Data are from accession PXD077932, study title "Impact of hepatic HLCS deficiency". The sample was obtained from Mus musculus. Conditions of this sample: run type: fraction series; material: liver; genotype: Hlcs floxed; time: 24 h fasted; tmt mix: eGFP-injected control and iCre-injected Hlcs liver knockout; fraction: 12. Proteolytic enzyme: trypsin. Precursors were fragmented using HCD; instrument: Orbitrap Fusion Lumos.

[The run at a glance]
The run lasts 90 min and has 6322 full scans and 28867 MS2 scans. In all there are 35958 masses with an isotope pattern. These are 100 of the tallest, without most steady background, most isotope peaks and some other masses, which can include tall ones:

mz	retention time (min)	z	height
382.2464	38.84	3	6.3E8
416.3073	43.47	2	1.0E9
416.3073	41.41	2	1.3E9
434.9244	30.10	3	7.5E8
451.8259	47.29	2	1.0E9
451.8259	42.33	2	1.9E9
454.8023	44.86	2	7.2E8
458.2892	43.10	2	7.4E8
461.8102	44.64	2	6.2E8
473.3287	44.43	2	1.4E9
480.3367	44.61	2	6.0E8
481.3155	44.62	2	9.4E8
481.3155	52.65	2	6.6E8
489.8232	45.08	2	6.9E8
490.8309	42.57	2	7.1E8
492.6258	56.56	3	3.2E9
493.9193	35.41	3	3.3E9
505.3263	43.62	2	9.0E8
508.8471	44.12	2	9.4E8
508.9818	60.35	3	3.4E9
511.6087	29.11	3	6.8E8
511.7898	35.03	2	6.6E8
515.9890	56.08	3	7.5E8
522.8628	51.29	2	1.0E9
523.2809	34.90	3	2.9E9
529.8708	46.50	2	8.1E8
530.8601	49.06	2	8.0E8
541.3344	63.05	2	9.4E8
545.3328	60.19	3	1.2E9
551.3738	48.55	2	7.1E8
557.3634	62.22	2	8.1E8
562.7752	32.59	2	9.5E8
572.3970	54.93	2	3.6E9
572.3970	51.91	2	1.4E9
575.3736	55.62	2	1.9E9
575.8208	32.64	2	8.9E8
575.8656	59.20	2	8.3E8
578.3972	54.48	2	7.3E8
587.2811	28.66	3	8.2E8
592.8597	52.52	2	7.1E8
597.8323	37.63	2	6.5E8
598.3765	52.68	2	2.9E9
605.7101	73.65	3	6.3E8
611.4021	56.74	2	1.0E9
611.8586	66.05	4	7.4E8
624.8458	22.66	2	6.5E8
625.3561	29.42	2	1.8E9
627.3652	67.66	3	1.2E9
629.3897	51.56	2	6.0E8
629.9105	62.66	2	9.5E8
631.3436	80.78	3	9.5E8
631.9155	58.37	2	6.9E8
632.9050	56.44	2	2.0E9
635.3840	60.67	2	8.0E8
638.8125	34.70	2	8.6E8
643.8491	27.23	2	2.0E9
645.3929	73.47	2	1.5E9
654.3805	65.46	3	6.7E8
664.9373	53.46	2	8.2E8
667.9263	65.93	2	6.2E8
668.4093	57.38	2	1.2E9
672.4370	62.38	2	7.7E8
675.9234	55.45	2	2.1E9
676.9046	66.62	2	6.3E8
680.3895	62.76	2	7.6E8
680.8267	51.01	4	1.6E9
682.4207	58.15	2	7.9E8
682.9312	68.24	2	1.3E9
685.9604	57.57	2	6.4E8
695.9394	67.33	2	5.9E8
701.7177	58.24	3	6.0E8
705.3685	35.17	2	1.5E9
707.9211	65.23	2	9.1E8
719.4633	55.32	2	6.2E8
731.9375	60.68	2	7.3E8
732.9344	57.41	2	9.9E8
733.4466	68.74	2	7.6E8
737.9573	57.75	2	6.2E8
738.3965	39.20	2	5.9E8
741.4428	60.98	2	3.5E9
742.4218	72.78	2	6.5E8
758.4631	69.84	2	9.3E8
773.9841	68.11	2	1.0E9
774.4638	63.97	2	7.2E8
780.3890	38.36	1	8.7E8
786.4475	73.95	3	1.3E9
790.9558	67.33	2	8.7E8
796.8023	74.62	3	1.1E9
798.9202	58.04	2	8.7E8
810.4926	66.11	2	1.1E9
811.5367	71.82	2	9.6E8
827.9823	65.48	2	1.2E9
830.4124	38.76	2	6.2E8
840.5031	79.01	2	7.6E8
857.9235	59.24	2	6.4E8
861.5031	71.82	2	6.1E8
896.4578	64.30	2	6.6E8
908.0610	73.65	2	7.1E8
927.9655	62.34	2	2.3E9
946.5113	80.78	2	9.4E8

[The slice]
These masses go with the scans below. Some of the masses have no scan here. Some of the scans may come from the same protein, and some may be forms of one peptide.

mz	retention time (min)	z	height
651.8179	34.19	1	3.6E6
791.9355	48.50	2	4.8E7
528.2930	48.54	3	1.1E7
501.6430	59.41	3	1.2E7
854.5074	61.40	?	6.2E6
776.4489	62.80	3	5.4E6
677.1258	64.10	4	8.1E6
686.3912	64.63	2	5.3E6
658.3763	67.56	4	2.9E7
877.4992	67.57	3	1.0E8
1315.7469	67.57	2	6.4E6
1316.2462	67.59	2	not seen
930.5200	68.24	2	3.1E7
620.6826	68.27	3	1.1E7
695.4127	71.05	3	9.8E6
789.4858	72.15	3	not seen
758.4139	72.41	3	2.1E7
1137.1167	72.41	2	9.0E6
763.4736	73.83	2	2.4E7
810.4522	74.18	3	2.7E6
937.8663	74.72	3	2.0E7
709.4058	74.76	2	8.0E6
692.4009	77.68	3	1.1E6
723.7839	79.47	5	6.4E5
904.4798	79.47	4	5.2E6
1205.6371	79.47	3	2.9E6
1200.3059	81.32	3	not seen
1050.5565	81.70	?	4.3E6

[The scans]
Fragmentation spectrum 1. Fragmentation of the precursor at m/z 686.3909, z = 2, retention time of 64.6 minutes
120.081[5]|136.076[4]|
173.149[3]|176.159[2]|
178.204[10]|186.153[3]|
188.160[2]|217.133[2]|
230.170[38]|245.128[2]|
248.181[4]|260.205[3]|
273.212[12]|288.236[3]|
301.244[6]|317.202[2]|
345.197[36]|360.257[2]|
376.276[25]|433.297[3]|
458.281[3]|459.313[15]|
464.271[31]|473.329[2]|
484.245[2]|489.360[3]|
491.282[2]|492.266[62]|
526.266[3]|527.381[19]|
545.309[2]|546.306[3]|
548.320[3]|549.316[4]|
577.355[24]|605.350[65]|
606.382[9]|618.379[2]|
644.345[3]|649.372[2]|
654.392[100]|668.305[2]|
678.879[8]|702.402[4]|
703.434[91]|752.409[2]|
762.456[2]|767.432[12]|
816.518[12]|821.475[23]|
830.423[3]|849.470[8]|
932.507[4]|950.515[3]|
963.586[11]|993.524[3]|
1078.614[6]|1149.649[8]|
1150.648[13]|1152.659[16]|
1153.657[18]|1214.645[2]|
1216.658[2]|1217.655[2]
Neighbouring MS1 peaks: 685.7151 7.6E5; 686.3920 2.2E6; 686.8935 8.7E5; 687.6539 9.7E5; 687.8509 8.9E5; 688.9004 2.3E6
Peptide call: (+229.16)-DFLPFM(+15.99)K(+229.16)
P(correct): 99%
Protein: Solute carrier organic anion transporter family member 1A1 (Slco1a1, Q9QXZ6) (or a close relative)
Peak assignments:
120.08  immonium F
230.17  whole tag
317.20  a1+
345.20  b1+
376.28  y1+
459.31  y2-CH4SO+
464.27  a2+
492.27  b2+
577.36  a3+
605.35  b3+
606.38  y3-CH4SO+
654.39  prec-CH4SO++
702.40  b4+
703.43  y4-CH4SO+
767.43  y4+
816.52  y5-CH4SO+
821.48  a5+
849.47  b5+
932.51  b6-CH4SO+
963.59  y6-CH4SO+

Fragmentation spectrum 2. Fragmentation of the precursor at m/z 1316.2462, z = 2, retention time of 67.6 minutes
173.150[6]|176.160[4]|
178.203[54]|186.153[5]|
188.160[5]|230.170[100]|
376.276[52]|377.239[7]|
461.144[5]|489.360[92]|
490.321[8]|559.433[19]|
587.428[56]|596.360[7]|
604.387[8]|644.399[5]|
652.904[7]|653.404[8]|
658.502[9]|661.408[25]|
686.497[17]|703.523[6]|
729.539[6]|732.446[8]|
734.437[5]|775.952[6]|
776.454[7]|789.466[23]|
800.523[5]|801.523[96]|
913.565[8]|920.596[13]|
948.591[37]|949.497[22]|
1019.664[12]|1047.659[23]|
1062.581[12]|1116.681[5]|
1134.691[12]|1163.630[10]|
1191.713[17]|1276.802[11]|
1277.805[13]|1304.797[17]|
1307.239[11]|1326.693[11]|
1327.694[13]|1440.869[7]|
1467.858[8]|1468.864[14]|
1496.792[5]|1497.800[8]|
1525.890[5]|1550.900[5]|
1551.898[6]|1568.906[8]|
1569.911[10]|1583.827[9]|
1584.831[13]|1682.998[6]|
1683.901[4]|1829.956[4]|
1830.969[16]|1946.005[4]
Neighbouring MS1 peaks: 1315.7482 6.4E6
Peptide call: (+229.16)-K(+229.16)VDFVSGLYTLC(+57.02)GAGDIK(+229.16) picked at isotope +1
P(correct): 99%
Protein: Homogentisate 1,2-dioxygenase (Hgd, O09173)
Peak assignments:
230.17  whole tag
376.28  y1+
489.36  y2+
559.43  a1+
587.43  b1+
604.39  y3+
658.50  a2+
661.41  y4+
686.50  b2+
732.45  y5+
734.44  b9++
775.95  b10-H2O++
776.45  b10-H2O++ M+1
789.47  y6+
801.52  b3+
920.60  a4+
948.59  b4+
949.50  y7+
1019.66  a5+
1047.66  b5+
1062.58  y8+
1116.68  b6-H2O+
1134.69  b6+
1163.63  y9+
1191.71  b7+
1276.80  a8+
1277.81  a8+ M+1
1304.80  b8+
1307.24  prec-NH3++
1326.69  y10+
1327.69  y10+ M+1
1467.86  b9+
1468.86  b9+ M+1
1496.79  y12+
1497.80  y12+ M+1
1550.90  b10-H2O+
1551.90  b10-H2O+ M+1
1568.91  b10+
1569.91  b10+ M+1
1583.83  y13+
1584.83  y13+ M+1
1829.96  y15+
1830.97  y15+ M+1

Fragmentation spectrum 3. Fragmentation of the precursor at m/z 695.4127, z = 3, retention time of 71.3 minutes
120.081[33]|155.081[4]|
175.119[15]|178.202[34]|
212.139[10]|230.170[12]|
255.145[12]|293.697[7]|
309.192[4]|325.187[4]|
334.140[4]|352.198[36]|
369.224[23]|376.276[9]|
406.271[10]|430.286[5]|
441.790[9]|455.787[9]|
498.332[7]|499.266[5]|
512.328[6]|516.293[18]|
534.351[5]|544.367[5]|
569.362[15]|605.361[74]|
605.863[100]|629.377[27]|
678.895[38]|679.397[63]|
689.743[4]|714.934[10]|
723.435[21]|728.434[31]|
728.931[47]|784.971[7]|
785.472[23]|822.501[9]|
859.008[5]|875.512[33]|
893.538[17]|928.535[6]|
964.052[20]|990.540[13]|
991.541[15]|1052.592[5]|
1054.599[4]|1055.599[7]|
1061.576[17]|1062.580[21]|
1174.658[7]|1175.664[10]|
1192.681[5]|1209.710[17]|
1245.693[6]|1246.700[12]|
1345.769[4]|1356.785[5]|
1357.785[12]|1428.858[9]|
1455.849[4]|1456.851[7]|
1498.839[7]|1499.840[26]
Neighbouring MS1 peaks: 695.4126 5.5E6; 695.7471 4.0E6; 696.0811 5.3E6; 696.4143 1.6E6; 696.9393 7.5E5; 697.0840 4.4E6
Peptide call: (+229.16)-SLRPGVAIADFVIFPPR
P(correct): 99%
Protein: Homogentisate 1,2-dioxygenase (Hgd, O09173)
Peak assignments:
120.08  immonium F
155.08  internal PG
175.12  y1+
230.17  whole tag
255.15  y2-NH3+
293.70  b3++
325.19  internal PGVA
334.14  internal ADF
352.20  y3-NH3+
369.22  y3+
430.29  b2+
455.79  b7++
499.27  y4-NH3+
512.33  b8++
516.29  y4+
569.36  b3-NH3+
605.36  b10++
605.86  b10++ M+1
629.38  y5+
678.90  b11++
679.40  b11++ M+1
689.74  prec-NH3+++
723.44  b5-NH3+
784.97  b13++
822.50  b6-NH3+
875.51  y7+
893.54  b7-NH3+
990.54  y8+
991.54  y8+ M+1
1061.58  y9+
1062.58  y9+ M+1
1174.66  y10+
1175.66  y10+ M+1
1192.68  b10-NH3+
1209.71  b10+
1245.69  y11+
1356.79  b11+
1455.85  b12+
1498.84  y14+

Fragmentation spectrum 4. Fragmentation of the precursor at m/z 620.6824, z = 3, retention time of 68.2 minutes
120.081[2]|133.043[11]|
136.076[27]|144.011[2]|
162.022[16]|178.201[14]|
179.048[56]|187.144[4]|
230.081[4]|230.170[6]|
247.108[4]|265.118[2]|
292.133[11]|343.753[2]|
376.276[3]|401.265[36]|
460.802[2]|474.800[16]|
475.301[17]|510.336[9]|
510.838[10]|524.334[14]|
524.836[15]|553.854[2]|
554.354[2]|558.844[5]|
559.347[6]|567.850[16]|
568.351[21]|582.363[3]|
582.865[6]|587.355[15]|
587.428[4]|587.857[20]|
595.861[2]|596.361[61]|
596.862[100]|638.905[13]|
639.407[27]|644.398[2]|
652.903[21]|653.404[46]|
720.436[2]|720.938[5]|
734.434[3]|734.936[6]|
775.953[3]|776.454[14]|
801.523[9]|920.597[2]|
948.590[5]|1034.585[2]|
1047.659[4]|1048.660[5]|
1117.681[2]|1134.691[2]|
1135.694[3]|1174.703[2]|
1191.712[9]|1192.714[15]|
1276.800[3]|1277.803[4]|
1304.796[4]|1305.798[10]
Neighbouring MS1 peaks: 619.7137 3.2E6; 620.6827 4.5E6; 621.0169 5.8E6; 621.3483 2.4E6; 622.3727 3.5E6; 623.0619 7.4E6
Peptide call: (+229.16)-K(+229.16)VDFVSGLYTLC(+57.02)
P(correct): 99%
Protein: Homogentisate 1,2-dioxygenase (Hgd, O09173)
Peak assignments:
120.08  immonium F
133.04  immonium C(cam)
136.08  immonium Y
179.05  y1+
230.17  whole tag
247.11  internal YT-H2O
265.12  internal YT
292.13  y2+
343.75  b2++
401.27  b3++
474.80  b4++
475.30  b4++ M+1
524.33  b5++
524.84  b5++ M+1
558.84  b6-H2O++
559.35  b6-H2O++ M+1
567.85  b6++
568.35  b6++ M+1
587.36  b7-H2O++
587.43  b1+
587.86  b7-H2O++ M+1
596.36  b7++
652.90  b8++
734.43  b9++
775.95  b10-H2O++
801.52  b3+
920.60  a4+
948.59  b4+
1047.66  b5+
1048.66  b5+ M+1
1134.69  b6+
1135.69  b6+ M+1
1191.71  b7+
1276.80  a8+
1304.80  b8+

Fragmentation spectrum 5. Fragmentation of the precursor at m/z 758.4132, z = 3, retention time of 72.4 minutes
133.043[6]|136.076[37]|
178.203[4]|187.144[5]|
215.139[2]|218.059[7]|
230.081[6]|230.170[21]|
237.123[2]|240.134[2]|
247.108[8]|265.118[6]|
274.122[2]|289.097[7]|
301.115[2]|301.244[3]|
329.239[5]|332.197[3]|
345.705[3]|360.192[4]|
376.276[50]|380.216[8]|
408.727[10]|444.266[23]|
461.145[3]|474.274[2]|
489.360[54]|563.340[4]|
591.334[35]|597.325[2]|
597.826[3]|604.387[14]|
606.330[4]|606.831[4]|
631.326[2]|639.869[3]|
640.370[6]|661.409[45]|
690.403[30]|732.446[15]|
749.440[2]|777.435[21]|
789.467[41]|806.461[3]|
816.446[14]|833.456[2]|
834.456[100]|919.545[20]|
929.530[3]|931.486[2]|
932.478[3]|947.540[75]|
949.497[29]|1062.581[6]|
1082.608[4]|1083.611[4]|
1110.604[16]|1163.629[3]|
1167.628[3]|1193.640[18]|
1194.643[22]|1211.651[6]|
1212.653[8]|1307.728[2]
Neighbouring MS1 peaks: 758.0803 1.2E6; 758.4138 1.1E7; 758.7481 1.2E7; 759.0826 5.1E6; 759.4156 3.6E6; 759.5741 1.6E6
Peptide call: (+229.16)-VDFVSGLYTLC(+57.02)GAGDIK(+229.16)
P(correct): 99%
Protein: Homogentisate 1,2-dioxygenase (Hgd, O09173)
Peak assignments:
133.04  immonium C(cam)
136.08  immonium Y
187.14  internal TL-CO
215.14  internal TL
218.06  internal C(+57.02)G
230.17  whole tag
237.12  internal YT-CO
247.11  internal YT-H2O
265.12  internal YT
274.12  internal LC(+57.02)
289.10  internal C(+57.02)GA
301.12  internal GAGD
301.24  a1+
329.24  b1+
376.28  y1+
444.27  b2+
489.36  y2+
563.34  a3+
591.33  b3+
604.39  y3+
661.41  y4+
690.40  b4+
732.45  y5+
749.44  a5+
777.44  b5+
789.47  y6+
806.46  a6+
816.45  b6-H2O+
834.46  b6+
919.55  a7+
929.53  b7-H2O+
931.49  y7-H2O+
932.48  y7-NH3+
947.54  b7+
949.50  y7+
1062.58  y8+
1082.61  a8+
1083.61  a8+ M+1
1110.60  b8+
1163.63  y9+
1193.64  b9-H2O+
1194.64  b9-H2O+ M+1
1211.65  b9+
1212.65  b9+ M+1

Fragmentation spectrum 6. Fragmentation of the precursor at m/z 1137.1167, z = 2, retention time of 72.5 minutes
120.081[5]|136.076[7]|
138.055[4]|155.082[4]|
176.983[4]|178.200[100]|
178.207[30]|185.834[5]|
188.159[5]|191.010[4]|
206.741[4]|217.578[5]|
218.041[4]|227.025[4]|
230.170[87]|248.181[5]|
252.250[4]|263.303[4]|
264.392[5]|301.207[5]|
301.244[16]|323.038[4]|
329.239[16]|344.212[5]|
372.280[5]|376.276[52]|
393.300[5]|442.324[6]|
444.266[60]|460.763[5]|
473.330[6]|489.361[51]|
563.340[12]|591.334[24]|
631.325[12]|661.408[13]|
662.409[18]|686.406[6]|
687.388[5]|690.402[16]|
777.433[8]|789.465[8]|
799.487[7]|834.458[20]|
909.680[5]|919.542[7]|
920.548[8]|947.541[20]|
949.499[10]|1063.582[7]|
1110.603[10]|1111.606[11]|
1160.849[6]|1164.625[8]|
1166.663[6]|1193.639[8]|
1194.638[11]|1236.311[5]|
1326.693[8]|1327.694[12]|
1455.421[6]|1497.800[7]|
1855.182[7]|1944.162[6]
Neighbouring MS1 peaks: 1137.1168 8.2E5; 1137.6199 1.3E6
Same neutral mass as scan 5, in a different charge state and at about the same time. Shared peaks include scan 5's b6+, b7+, b8+, y1+, y2+, y4+, y6+ and y7+.
Peptide call: (+229.16)-VDFVSGLYTLC(+57.02)GAGDIK(+229.16)
P(correct): 99%
Protein: Homogentisate 1,2-dioxygenase (Hgd, O09173)
Peak assignments:
120.08  immonium F
136.08  immonium Y
230.17  whole tag
301.24  a1+
329.24  b1+
376.28  y1+
444.27  b2+
489.36  y2+
563.34  a3+
591.33  b3+
661.41  y4+
662.41  a4+
690.40  b4+
777.43  b5+
789.47  y6+
834.46  b6+
919.54  a7+
920.55  a7+ M+1
947.54  b7+
949.50  y7+
1110.60  b8+
1111.61  b8+ M+1
1193.64  b9-H2O+
1194.64  b9-H2O+ M+1
1326.69  y10+
1327.69  y10+ M+1

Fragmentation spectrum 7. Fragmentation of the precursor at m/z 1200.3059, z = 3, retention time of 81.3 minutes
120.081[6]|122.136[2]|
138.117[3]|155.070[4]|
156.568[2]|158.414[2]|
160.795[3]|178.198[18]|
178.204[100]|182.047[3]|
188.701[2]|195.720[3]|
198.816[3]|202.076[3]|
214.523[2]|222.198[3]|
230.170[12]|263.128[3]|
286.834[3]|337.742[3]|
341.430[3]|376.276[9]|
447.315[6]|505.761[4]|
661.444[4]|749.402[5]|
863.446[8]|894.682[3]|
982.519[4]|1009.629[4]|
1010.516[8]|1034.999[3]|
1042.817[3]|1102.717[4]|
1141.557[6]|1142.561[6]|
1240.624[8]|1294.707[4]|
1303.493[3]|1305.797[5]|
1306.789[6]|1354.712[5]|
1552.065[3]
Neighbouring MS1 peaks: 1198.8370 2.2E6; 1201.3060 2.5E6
Peptide call: (+229.16)-YNLENFMVINAVAFDHADPSIFTVLTAK(+229.16)
P(correct): 90%
Protein: Homogentisate 1,2-dioxygenase (Hgd, O09173)
Peak assignments:
120.08  immonium F
230.17  whole tag
376.28  y1+
447.32  y2+
661.44  y4+
749.40  b4+
863.45  b5+
982.52  a6+
1010.52  b6+
1141.56  b7+
1142.56  b7+ M+1
1240.62  b8+
1305.80  y10+
1306.79  y10+ M+1

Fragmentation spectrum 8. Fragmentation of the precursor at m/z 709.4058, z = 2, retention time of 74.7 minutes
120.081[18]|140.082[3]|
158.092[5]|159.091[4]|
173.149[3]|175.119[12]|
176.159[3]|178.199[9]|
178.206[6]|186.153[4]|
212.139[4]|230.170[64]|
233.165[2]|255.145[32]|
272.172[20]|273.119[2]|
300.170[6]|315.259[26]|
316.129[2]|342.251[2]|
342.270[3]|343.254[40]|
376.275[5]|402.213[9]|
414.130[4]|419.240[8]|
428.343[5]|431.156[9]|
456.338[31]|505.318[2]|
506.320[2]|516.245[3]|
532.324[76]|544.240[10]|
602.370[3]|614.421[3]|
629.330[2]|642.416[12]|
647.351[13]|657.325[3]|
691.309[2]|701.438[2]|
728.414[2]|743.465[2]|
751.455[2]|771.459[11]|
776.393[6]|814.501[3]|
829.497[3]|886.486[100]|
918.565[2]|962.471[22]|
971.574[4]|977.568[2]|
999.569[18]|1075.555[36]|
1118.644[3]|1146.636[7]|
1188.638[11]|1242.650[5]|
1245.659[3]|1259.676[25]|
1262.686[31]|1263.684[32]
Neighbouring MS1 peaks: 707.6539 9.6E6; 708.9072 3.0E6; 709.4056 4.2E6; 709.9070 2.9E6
Peptide call: (+229.16)-IIWEDIFPR
P(correct): 99%
Protein: Glycogen debranching enzyme (Agl, F8VPN4)
Peak assignments:
120.08  immonium F
158.09  y1-NH3+
159.09  immonium W
175.12  y1+
230.17  whole tag
255.15  y2-NH3+
272.17  y2+
300.17  internal IW
315.26  a1+
316.13  internal WE
343.25  b1+
402.21  y3-NH3+
419.24  y3+
428.34  a2+
431.16  internal WED
456.34  b2+
532.32  y4+
544.24  internal IWED
614.42  a3+
642.42  b3+
647.35  y5+
743.47  a4+
771.46  b4+
776.39  y6+
886.49  b5+
962.47  y7+
971.57  a6+
999.57  b6+
1075.56  y8+
1118.64  a7+
1146.64  b7+

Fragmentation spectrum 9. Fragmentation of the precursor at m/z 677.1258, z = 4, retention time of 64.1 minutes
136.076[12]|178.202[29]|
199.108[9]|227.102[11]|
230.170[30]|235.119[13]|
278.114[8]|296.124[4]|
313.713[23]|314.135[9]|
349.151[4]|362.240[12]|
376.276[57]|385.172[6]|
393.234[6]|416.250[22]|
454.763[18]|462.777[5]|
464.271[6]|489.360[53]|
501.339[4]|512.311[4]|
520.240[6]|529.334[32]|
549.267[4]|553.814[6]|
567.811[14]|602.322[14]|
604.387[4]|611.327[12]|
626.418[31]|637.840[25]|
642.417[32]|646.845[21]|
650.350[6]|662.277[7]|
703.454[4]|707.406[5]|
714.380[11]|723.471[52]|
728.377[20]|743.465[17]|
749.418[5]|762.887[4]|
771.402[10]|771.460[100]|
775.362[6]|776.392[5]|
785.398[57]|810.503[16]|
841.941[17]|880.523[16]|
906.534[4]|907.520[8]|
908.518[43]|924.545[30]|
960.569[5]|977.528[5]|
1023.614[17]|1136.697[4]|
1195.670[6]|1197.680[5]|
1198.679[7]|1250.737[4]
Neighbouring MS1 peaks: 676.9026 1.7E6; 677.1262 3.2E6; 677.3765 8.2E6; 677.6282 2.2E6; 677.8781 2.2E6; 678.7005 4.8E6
Peptide call: (+229.16)-WILEHPESAYNLVNSPHLK(+229.16)
P(correct): 99%
Protein: Glycogen debranching enzyme (Agl, F8VPN4)
Peak assignments:
136.08  immonium Y
199.11  internal PE-CO
227.10  internal PE
230.17  whole tag
235.12  internal HP
278.11  internal YN
296.12  internal PES-H2O
313.71  y3++
314.14  internal PES
349.15  internal AYN
362.24  y4++
376.28  y1+
385.17  internal PESA
416.25  b1+
454.76  b5++
462.78  y6++
489.36  y2+
501.34  a2+
512.31  y7++
529.33  b2+
567.81  b7++
602.32  b8-H2O++
611.33  b8++
626.42  y3+
637.84  b9-H2O++
642.42  b3+
646.85  b9++
662.28  internal PESAYN
707.41  y10++
723.47  y4+
728.38  b10++
743.47  a4+
771.46  b4+
776.39  b11-H2O++
785.40  b11++
810.50  y5+
841.94  b12++
880.52  a5+
906.53  y6-H2O+
907.52  y6-NH3+
908.52  b5+
924.55  y6+
1023.61  y7+
1136.70  y8+
1250.74  y9+

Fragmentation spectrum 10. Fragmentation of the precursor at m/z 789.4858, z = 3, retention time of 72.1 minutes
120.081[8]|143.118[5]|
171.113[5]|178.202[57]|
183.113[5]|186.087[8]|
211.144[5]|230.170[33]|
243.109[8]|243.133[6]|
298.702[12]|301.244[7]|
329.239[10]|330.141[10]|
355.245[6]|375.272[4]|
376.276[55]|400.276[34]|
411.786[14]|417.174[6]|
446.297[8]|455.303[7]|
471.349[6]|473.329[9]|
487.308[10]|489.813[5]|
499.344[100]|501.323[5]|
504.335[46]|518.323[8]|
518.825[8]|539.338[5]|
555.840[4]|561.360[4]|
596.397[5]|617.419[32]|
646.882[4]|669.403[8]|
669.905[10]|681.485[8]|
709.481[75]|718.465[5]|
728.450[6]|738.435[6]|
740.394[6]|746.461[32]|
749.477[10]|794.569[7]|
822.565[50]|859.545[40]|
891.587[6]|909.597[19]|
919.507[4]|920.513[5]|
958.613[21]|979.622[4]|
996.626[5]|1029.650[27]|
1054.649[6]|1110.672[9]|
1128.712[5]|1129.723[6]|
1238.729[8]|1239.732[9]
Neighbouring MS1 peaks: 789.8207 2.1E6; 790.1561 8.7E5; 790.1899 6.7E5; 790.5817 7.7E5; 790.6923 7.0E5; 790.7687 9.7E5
Peptide call: (+229.16)-VAVPLLSSGGQVAVLELQK(+229.16)
P(correct): 99%
Protein: Coronin-7 (Coro7, Q9D2V7)
Peak assignments:
143.12  internal AV-CO
171.11  internal AV
186.09  internal GQ
211.14  internal PL
230.17  whole tag
243.11  internal GGQ
243.13  internal LE
301.24  a1+
329.24  b1+
330.14  internal SGGQ
376.28  y1+
400.28  b2+
471.35  a3+
487.31  y2-NH3+
499.34  b3+
504.34  y2+
596.40  b4+
617.42  y3+
681.49  a5+
709.48  b5+
728.45  y4-H2O+
746.46  y4+
794.57  a6+
822.57  b6+
859.55  y5+
891.59  b7-H2O+
909.60  b7+
958.61  y6+
996.63  b8+
1029.65  y7+
1110.67  b10+
1128.71  y8+
1129.72  y8+ M+1
1238.73  b11+
1239.73  b11+ M+1

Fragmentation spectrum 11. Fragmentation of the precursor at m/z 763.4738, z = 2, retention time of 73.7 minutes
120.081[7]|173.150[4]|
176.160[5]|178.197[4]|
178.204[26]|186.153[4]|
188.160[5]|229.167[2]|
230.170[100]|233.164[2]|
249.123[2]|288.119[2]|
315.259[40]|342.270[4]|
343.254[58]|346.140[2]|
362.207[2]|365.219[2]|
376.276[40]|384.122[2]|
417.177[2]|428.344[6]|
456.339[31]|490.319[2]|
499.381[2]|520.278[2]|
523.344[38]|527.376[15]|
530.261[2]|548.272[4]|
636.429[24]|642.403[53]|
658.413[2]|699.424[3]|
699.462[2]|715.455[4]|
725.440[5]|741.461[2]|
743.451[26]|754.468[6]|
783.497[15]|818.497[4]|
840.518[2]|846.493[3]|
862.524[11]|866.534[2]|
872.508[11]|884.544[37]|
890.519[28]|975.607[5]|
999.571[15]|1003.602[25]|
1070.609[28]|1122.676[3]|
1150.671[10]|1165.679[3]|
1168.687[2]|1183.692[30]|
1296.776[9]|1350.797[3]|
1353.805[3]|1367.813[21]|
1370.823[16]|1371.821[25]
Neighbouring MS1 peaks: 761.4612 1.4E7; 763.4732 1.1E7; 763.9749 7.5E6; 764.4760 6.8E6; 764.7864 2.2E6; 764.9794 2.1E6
Peptide call: (+229.16)-IIADTFLFK(+229.16)
P(correct): 99%
Protein: Isopentenyl-diphosphate Delta-isomerase 1 (Idi1, P58044)
Peak assignments:
120.08  immonium F
230.17  whole tag
249.12  internal TF
288.12  internal ADT
315.26  a1+
343.25  b1+
362.21  internal TFL
376.28  y1+
428.34  a2+
456.34  b2+
499.38  a3+
523.34  y2+
527.38  b3+
636.43  y3+
642.40  b4+
715.46  a5+
725.44  b5-H2O+
743.45  b5+
754.47  prec-H2O++
783.50  y4+
862.52  a6+
866.53  y5-H2O+
872.51  b6-H2O+
884.54  y5+
890.52  b6+
975.61  a7+
999.57  y6+
1003.60  b7+
1070.61  y7+
1122.68  a8+
1150.67  b8+
1165.68  y8-H2O+
1183.69  y8+

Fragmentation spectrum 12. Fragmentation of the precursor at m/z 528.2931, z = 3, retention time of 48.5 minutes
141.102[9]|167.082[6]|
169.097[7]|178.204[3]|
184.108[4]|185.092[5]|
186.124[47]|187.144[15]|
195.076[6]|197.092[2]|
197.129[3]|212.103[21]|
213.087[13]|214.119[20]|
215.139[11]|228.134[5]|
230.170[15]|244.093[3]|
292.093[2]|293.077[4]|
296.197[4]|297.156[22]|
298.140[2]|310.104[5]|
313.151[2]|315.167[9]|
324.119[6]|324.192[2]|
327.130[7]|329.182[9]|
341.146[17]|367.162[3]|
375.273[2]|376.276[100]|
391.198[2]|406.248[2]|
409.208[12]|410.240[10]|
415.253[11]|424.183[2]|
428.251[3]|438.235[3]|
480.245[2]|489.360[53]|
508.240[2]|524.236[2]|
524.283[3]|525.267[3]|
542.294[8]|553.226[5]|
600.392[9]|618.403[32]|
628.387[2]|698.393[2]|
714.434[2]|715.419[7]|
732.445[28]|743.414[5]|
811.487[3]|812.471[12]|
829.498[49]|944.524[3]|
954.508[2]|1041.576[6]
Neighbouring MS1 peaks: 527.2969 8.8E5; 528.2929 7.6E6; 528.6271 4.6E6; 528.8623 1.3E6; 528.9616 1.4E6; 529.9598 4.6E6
Peptide call: NVTLNPDPNEIK(+229.16)
P(correct): 99%
Protein: Isopentenyl-diphosphate Delta-isomerase 1 (Idi1, P58044)
Peak assignments:
184.11  internal NP-CO
185.09  internal PD-CO
186.12  a2+
187.14  internal TL-CO
197.09  b2-NH3+
197.13  internal TL-H2O
212.10  internal NP
213.09  internal PD
214.12  b2+
215.14  internal TL
228.13  internal LN
230.17  whole tag
244.09  internal NE
297.16  b3-H2O+
298.14  b3-NH3+
315.17  b3+
327.13  internal NPD
329.18  internal TLN
341.15  internal PNE
376.28  y1+
406.25  y5-H2O++
410.24  b4-H2O+
415.25  y5++
424.18  internal NPDP
428.25  b4+
489.36  y2+
524.28  b5-H2O+
525.27  b5-NH3+
542.29  b5+
553.23  internal PDPNE
600.39  y3-H2O+
618.40  y3+
714.43  y4-H2O+
715.42  y4-NH3+
732.45  y4+
811.49  y5-H2O+
812.47  y5-NH3+
829.50  y5+
944.52  y6+
1041.58  y7+

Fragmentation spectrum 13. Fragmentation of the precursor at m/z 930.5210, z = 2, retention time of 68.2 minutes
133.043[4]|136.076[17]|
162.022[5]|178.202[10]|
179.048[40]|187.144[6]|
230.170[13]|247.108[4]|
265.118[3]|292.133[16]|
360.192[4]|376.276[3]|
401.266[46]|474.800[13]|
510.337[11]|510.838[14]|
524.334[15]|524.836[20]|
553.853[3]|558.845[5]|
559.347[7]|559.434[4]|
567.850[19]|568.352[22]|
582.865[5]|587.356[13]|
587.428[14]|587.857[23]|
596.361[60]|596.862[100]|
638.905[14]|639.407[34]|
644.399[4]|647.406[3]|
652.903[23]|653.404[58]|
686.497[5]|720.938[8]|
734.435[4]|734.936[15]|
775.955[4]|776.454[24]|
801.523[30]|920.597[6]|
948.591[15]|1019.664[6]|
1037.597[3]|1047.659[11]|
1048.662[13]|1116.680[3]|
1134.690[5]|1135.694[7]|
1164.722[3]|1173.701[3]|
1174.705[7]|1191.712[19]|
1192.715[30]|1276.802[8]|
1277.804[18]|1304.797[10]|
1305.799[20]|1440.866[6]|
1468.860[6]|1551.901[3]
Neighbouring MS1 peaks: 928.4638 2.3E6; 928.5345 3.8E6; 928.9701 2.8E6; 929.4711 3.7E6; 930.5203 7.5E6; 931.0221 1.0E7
Same neutral mass as scan 4, at another charge and at about the same time. Recurring here: scan 4's b6++, b7+, b7++, b8+, b8++, b9++, y1+ and y2+.
Peptide call: (+229.16)-K(+229.16)VDFVSGLYTLC(+57.02)
P(correct): 99%
Protein: Homogentisate 1,2-dioxygenase (Hgd, O09173)
Peak assignments:
133.04  immonium C(cam)
136.08  immonium Y
179.05  y1+
230.17  whole tag
247.11  internal YT-H2O
265.12  internal YT
292.13  y2+
558.85  b6-H2O++
559.35  b6-H2O++ M+1
559.43  a1+
567.85  b6++
568.35  b6++ M+1
587.36  b7-H2O++
587.43  b1+
596.36  b7++
652.90  b8++
686.50  b2+
734.44  b9++
775.96  b10-H2O++
801.52  b3+
920.60  a4+
948.59  b4+
1019.66  a5+
1047.66  b5+
1048.66  b5+ M+1
1116.68  b6-H2O+
1134.69  b6+
1173.70  b7-H2O+
1191.71  b7+
1276.80  a8+
1304.80  b8+

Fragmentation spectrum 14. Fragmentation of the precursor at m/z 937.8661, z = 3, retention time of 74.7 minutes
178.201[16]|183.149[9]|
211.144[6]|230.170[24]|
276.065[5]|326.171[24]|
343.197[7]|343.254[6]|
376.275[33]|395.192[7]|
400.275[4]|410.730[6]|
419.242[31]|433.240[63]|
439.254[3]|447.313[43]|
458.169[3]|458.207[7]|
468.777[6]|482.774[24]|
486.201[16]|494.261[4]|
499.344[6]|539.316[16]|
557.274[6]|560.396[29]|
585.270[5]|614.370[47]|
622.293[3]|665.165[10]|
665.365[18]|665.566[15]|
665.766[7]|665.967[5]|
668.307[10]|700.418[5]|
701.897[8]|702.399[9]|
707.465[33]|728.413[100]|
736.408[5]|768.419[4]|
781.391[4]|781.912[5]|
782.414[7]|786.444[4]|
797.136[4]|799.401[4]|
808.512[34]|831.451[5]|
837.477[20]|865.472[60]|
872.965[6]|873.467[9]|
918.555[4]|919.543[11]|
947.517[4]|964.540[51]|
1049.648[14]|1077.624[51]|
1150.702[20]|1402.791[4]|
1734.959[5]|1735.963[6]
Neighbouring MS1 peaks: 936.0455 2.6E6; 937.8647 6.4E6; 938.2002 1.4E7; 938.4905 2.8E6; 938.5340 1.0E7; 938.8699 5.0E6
Peptide call: (+229.16)-IGVDNHVLPLDC(+57.02)VTLQTFLAK(+229.16)
P(correct): 99%
Protein: Glycogen debranching enzyme (Agl, F8VPN4)
Peak assignments:
183.15  internal LP-CO
211.14  internal LP
230.17  whole tag
276.07  internal DC(+57.02)
326.17  internal PLD
343.20  internal TLQ
343.25  b1+
376.28  y1+
400.28  b2+
433.24  b6++
439.25  internal LPLD
447.31  y2+
482.77  b7++
486.20  internal PLDC(+57.02)
499.34  b3+
539.32  b8++
560.40  y3+
585.27  internal PLDC(+57.02)V
614.37  b4+
700.42  a5+
701.90  b11++
702.40  b11++ M+1
707.47  y4+
728.41  b5+
781.91  b12++
782.41  b12++ M+1
808.51  y5+
831.45  b13++
837.48  a6+
865.47  b6+
872.97  b14-H2O++
873.47  b14-H2O++ M+1
918.56  y6-H2O+
919.54  y6-NH3+
947.52  b7-NH3+
964.54  b7+
1049.65  y7+
1077.62  b8+
1150.70  y8+
1402.79  b11+
1734.96  y13+
1735.96  y13+ M+1

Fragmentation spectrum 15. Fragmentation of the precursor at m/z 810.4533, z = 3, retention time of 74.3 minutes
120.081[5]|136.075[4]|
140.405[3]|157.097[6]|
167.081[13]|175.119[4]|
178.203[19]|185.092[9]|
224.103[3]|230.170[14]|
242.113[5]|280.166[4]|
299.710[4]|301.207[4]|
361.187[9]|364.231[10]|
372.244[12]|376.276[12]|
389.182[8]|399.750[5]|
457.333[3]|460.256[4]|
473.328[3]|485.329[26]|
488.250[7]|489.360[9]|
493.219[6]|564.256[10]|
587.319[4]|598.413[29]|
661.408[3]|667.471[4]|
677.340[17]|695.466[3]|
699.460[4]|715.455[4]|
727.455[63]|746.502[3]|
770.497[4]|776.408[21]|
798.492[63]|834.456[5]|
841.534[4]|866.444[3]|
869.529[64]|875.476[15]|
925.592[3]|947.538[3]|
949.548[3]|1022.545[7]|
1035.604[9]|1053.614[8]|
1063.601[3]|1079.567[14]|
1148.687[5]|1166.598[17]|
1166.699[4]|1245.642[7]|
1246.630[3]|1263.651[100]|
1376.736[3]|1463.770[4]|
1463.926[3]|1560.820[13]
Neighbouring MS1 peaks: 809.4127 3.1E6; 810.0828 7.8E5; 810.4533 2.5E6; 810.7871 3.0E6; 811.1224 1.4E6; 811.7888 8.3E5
Peptide call: (+229.16)-AALLEAAPSLPSGFVVLASC(+57.02)AR
P(correct): 99%
Protein: Sedoheptulokinase (Shpk, Q9D5J6)
Peak assignments:
120.08  immonium F
157.10  internal PS-CO
167.08  internal PS-H2O
175.12  y1+
185.09  internal PS
224.10  internal PSG-H2O
230.17  whole tag
242.11  internal PSG
301.21  b1+
372.24  b2+
389.18  internal PSGF
457.33  a3+
485.33  b3+
488.25  internal PSGFV
493.22  y4+
564.26  y5+
587.32  internal PSGFVV
598.41  b4+
677.34  y6+
699.46  a5+
727.46  b5+
770.50  a6+
776.41  y7+
798.49  b6+
841.53  a7+
869.53  b7+
875.48  y8+
1022.55  y9+
1035.60  b9-H2O+
1053.61  b9+
1079.57  y10+
1148.69  b10-H2O+
1166.60  y11+
1166.70  b10+
1245.64  y12-H2O+
1246.63  y12-NH3+
1263.65  y12+
1376.74  y13+
1463.77  y14+
1560.82  y15+

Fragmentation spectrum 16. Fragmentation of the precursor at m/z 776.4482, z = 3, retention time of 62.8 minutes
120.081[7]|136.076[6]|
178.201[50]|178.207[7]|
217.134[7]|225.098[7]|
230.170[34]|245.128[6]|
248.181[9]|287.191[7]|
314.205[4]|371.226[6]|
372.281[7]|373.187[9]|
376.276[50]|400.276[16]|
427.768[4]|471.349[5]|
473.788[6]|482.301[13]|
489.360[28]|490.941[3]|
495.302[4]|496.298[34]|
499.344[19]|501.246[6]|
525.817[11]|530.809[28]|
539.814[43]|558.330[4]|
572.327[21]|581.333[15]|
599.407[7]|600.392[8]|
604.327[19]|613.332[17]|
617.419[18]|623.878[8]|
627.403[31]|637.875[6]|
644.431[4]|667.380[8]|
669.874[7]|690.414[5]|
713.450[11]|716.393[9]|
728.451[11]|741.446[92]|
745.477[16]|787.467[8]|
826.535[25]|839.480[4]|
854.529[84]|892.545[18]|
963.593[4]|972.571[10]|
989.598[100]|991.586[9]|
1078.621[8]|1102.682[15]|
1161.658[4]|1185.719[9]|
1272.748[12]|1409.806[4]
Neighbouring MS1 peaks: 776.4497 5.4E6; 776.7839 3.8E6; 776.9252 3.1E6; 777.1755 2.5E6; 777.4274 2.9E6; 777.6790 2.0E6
Peptide call: (+229.16)-GIVQNLHSM(+15.99)LPFQQLK(+229.16)
P(correct): 99%
Protein: Sedoheptulokinase (Shpk, Q9D5J6)
Peak assignments:
120.08  immonium F
217.13  internal PF-CO
225.10  internal HS
230.17  whole tag
245.13  internal PF
287.19  b1+
372.28  a2+
373.19  internal PFQ
376.28  y1+
400.28  b2+
471.35  a3+
489.36  y2+
495.30  y6++
496.30  b7++
499.34  b3+
501.25  internal PFQQ
530.81  b8-H2O++
539.81  b8++
599.41  y3-H2O+
600.39  y3-NH3+
604.33  b9-H2O++
613.33  b9++
617.42  y3+
627.40  b4+
669.87  b10++
713.45  a5+
728.45  y4-NH3+
741.45  b5+
745.48  y4+
826.54  a6+
854.53  b6+
892.55  y5+
963.59  a7+
972.57  y6-NH3+
989.60  y6+
991.59  b7+
1078.62  b8+
1102.68  y7+
1161.66  b9-CH4SO+
1185.72  y8-CH4SO+
1272.75  y9-CH4SO+
1409.81  y10-CH4SO+

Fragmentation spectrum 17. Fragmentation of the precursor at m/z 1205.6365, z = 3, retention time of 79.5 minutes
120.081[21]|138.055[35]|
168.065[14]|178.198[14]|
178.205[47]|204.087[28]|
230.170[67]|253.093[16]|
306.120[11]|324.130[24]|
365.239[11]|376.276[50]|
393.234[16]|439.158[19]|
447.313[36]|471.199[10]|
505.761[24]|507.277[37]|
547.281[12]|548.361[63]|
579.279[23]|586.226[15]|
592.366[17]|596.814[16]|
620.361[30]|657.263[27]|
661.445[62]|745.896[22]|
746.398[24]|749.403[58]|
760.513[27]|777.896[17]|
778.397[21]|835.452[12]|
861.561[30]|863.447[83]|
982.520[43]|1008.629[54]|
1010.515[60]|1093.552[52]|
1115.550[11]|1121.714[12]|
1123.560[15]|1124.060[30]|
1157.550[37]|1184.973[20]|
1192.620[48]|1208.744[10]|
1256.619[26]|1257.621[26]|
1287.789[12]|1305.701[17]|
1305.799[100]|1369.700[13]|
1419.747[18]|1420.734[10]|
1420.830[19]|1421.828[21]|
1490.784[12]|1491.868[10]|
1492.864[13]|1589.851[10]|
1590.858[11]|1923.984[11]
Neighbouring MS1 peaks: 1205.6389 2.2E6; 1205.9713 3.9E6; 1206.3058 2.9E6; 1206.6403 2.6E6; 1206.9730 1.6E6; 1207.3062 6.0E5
Compared with scan 7, the neutral mass is about 15.99 Da heavier. Recurring here: scan 7's b4+, b5+, b6+, y1+, y2+, y4+ and y10+. Shifted by that mass: that scan's b7+ to 1157.55, b8+ to 1256.62.
Peptide call: (+229.16)-YNLENFM(+15.99)VINAVAFDHADPSIFTVLTAK(+229.16)
P(correct): 99%
Protein: Homogentisate 1,2-dioxygenase (Hgd, O09173)
Peak assignments:
120.08  immonium F
230.17  whole tag
253.09  internal DH
324.13  internal DHA
365.24  a1+
376.28  y1+
393.23  b1+
439.16  internal DHAD
447.31  y2+
471.20  internal AFDH
507.28  b2+
548.36  y3+
592.37  a3+
620.36  b3+
661.45  y4+
749.40  b4+
760.51  y5+
835.45  a5+
861.56  y6+
863.45  b5+
982.52  a6+
1008.63  y7+
1010.52  b6+
1093.55  b7-CH4SO+
1121.71  y8+
1157.55  b7+
1192.62  b8-CH4SO+
1208.74  y9+
1256.62  b8+
1257.62  b8+ M+1
1287.79  y10-H2O+
1305.70  b9-CH4SO+
1305.80  y10+
1369.70  b9+
1419.75  b10-CH4SO+
1420.83  y11+
1421.83  y11+ M+1
1490.78  b11-CH4SO+
1491.87  y12+
1492.86  y12+ M+1
1589.85  b12-CH4SO+
1590.86  b12-CH4SO+ M+1

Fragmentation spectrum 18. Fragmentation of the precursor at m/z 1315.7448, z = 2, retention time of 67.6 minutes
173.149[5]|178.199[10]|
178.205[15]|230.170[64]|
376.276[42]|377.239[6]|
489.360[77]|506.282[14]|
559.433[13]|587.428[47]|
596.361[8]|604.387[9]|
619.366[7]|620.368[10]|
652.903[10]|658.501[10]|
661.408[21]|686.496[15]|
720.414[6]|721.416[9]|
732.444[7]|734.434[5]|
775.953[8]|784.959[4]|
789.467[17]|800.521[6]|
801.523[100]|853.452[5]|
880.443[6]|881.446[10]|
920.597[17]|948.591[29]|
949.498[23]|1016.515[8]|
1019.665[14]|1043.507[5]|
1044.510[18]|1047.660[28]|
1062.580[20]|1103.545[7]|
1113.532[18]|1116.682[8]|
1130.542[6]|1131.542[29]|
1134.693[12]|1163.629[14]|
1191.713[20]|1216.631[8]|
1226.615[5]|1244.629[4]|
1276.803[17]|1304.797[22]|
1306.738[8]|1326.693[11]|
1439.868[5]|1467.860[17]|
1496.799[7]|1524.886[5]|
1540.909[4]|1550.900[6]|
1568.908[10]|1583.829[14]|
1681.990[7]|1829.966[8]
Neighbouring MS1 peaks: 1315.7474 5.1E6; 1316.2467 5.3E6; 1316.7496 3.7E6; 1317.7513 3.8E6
Against scan 6, the neutral mass is about 357.26 Da heavier. Shared peaks include scan 6's y1+, y2+, y4+, y6+, y7+ and y10+. Shifted by that mass: that scan's b1+ to 686.50 (b2+ here), b2+ to 801.52 (b3+ here), b3+ to 948.59 (b4+ here), b4+ to 1047.66 (b5+ here), b5+ to 1134.69 (b6+ here).
Peptide call: (+229.16)-K(+229.16)VDFVSGLYTLC(+57.02)GAGDIK(+229.16)
P(correct): 99%
Protein: Homogentisate 1,2-dioxygenase (Hgd, O09173)
Peak assignments:
230.17  whole tag
376.28  y1+
489.36  y2+
559.43  a1+
587.43  b1+
604.39  y3+
658.50  a2+
661.41  y4+
686.50  b2+
732.44  y5+
734.43  b9++
775.95  b10-H2O++
784.96  b10++
789.47  y6+
801.52  b3+
920.60  a4+
948.59  b4+
949.50  y7+
1019.67  a5+
1047.66  b5+
1062.58  y8+
1116.68  b6-H2O+
1134.69  b6+
1163.63  y9+
1191.71  b7+
1276.80  a8+
1304.80  b8+
1306.74  prec-H2O++
1326.69  y10+
1439.87  a9+
1467.86  b9+
1496.80  y12+
1540.91  a10+
1550.90  b10-H2O+
1568.91  b10+
1583.83  y13+
1681.99  b11+
1829.97  y15+

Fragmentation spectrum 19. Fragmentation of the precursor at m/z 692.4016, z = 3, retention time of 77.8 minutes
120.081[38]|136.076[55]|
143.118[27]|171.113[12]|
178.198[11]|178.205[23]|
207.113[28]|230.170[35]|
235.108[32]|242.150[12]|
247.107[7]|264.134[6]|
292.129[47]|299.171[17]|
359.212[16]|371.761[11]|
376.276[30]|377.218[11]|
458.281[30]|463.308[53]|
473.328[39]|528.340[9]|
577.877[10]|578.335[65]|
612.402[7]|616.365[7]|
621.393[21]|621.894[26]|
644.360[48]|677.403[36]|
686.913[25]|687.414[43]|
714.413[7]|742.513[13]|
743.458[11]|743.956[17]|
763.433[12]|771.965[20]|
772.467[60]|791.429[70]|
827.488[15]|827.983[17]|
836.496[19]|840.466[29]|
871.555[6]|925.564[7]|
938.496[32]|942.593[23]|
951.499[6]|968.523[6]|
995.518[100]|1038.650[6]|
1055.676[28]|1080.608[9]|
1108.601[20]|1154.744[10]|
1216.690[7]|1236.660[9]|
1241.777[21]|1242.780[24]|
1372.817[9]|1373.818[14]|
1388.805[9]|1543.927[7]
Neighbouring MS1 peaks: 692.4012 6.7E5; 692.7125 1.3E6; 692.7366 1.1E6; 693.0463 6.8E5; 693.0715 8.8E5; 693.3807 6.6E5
Peptide call: YAGLQGLMSVLAEIRPK(+229.16)
P(correct): 99%
Protein: Glycogen debranching enzyme (Agl, F8VPN4)
Peak assignments:
136.08  immonium Y
207.11  a2+
230.17  whole tag
235.11  b2+
242.15  internal AGL
264.13  a3+
292.13  b3+
299.17  internal GLQ
371.76  y4++
376.28  y1+
473.33  y2+
528.34  y7++
577.88  y8++
612.40  y3-NH3+
621.39  y9++
621.89  y9++ M+1
686.91  y10++
742.51  y4+
743.46  y11++
743.96  y11++ M+1
771.97  y12++
827.49  y13-NH3++
827.98  y13-NH3++ M+1
871.56  y5+
925.56  y6-NH3+
942.59  y6+
1038.65  y7-NH3+
1055.68  y7+
1154.74  y8+
1241.78  y9+
1242.78  y9+ M+1
1372.82  y10+
1373.82  y10+ M+1

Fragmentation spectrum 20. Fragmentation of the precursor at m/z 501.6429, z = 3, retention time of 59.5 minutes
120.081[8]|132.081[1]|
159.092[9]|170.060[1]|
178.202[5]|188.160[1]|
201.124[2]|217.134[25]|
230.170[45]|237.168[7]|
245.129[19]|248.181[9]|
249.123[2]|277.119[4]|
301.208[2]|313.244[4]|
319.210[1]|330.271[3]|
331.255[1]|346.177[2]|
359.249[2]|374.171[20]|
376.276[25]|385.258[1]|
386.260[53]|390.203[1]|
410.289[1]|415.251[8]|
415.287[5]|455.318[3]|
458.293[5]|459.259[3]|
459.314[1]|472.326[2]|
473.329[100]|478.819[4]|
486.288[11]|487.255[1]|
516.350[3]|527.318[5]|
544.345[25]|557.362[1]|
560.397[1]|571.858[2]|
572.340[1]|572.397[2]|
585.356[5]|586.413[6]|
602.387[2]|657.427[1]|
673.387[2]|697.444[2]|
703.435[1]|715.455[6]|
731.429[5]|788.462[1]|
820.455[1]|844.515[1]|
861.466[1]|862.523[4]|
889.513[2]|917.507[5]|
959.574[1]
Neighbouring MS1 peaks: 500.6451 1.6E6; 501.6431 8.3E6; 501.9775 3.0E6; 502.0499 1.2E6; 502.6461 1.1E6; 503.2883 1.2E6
Peptide call: WK(+229.16)PFEIPK(+229.16)
P(correct): 99%
Protein: Homogentisate 1,2-dioxygenase (Hgd, O09173)
Peak assignments:
120.08  immonium F
159.09  immonium W
217.13  internal PF-CO
230.17  whole tag
237.17  y2++
245.13  internal PF
249.12  internal FE-CO
277.12  internal FE
359.25  y1-NH3+
374.17  internal PFE
376.28  y1+
390.20  internal FEI
455.32  y2-H2O+
459.26  b5++
473.33  y2+
487.26  internal PFEI
516.35  a2+
527.32  b2-NH3+
544.35  b2+
586.41  y3+
602.39  internal K(+229.16)PF
697.44  y4-H2O+
715.46  y4+
731.43  internal K(+229.16)PFE
788.46  b4+
844.52  y5-H2O+
862.52  y5+
889.51  a5+
917.51  b5+
959.57  y6+

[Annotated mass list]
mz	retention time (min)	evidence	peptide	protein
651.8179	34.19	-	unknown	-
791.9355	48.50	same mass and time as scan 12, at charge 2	NVTLNPDPNEIK(+229.16)	Idi1
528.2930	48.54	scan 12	NVTLNPDPNEIK(+229.16)	Idi1
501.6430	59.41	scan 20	WK(+229.16)PFEIPK(+229.16)	Hgd
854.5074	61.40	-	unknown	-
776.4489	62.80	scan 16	(+229.16)-GIVQNLHSM(+15.99)LPFQQLK(+229.16)	Shpk
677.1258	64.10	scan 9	(+229.16)-WILEHPESAYNLVNSPHLK(+229.16)	Agl
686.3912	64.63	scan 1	(+229.16)-DFLPFM(+15.99)K(+229.16)	Slco1a1 (or a close relative)
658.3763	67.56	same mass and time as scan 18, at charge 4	(+229.16)-K(+229.16)VDFVSGLYTLC(+57.02)GAGDIK(+229.16)	Hgd
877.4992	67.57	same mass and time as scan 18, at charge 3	(+229.16)-K(+229.16)VDFVSGLYTLC(+57.02)GAGDIK(+229.16)	Hgd
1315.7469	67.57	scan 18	(+229.16)-K(+229.16)VDFVSGLYTLC(+57.02)GAGDIK(+229.16)	Hgd
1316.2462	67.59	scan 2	(+229.16)-K(+229.16)VDFVSGLYTLC(+57.02)GAGDIK(+229.16) picked at isotope +1	Hgd
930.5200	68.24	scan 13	(+229.16)-K(+229.16)VDFVSGLYTLC(+57.02)	Hgd
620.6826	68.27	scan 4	(+229.16)-K(+229.16)VDFVSGLYTLC(+57.02)	Hgd
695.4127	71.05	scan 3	(+229.16)-SLRPGVAIADFVIFPPR	Hgd
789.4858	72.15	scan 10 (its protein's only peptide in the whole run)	(+229.16)-VAVPLLSSGGQVAVLELQK(+229.16)	Coro7 (rests on one peptide)
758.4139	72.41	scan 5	(+229.16)-VDFVSGLYTLC(+57.02)GAGDIK(+229.16)	Hgd
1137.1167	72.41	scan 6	(+229.16)-VDFVSGLYTLC(+57.02)GAGDIK(+229.16)	Hgd
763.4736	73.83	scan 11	(+229.16)-IIADTFLFK(+229.16)	Idi1
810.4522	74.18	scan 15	(+229.16)-AALLEAAPSLPSGFVVLASC(+57.02)AR	Shpk
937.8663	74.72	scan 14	(+229.16)-IGVDNHVLPLDC(+57.02)VTLQTFLAK(+229.16)	Agl
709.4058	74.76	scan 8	(+229.16)-IIWEDIFPR	Agl
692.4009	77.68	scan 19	YAGLQGLMSVLAEIRPK(+229.16)	Agl
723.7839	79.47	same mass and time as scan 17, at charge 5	(+229.16)-YNLENFM(+15.99)VINAVAFDHADPSIFTVLTAK(+229.16)	Hgd
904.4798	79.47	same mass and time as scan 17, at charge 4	(+229.16)-YNLENFM(+15.99)VINAVAFDHADPSIFTVLTAK(+229.16)	Hgd
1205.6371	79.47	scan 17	(+229.16)-YNLENFM(+15.99)VINAVAFDHADPSIFTVLTAK(+229.16)	Hgd
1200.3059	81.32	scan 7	(+229.16)-YNLENFMVINAVAFDHADPSIFTVLTAK(+229.16)	Hgd
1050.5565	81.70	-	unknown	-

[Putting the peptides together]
- Scans 2, 3, 4, 5, 6, 7, 13, 17, 18 and 20: 6 peptides of Homogentisate 1,2-dioxygenase (Hgd, O09173). These scans cover residues 97-104, 109-126 and 277-321 of its 445 residues.
- Scans 8, 9, 14 and 19: 4 peptides of Glycogen debranching enzyme (Agl, F8VPN4). These scans cover residues 115-135, 227-245, 287-295 and 933-949 of its 1532 residues.
- Scans 11 and 12: 2 peptides of Isopentenyl-diphosphate Delta-isomerase 1 (Idi1, P58044). These scans cover residues 158-169 and 199-207 of its 227 residues.
- Scans 15 and 16: 2 peptides of Sedoheptulokinase (Shpk, Q9D5J6). These scans cover residues 19-40 and 403-418 of its 476 residues.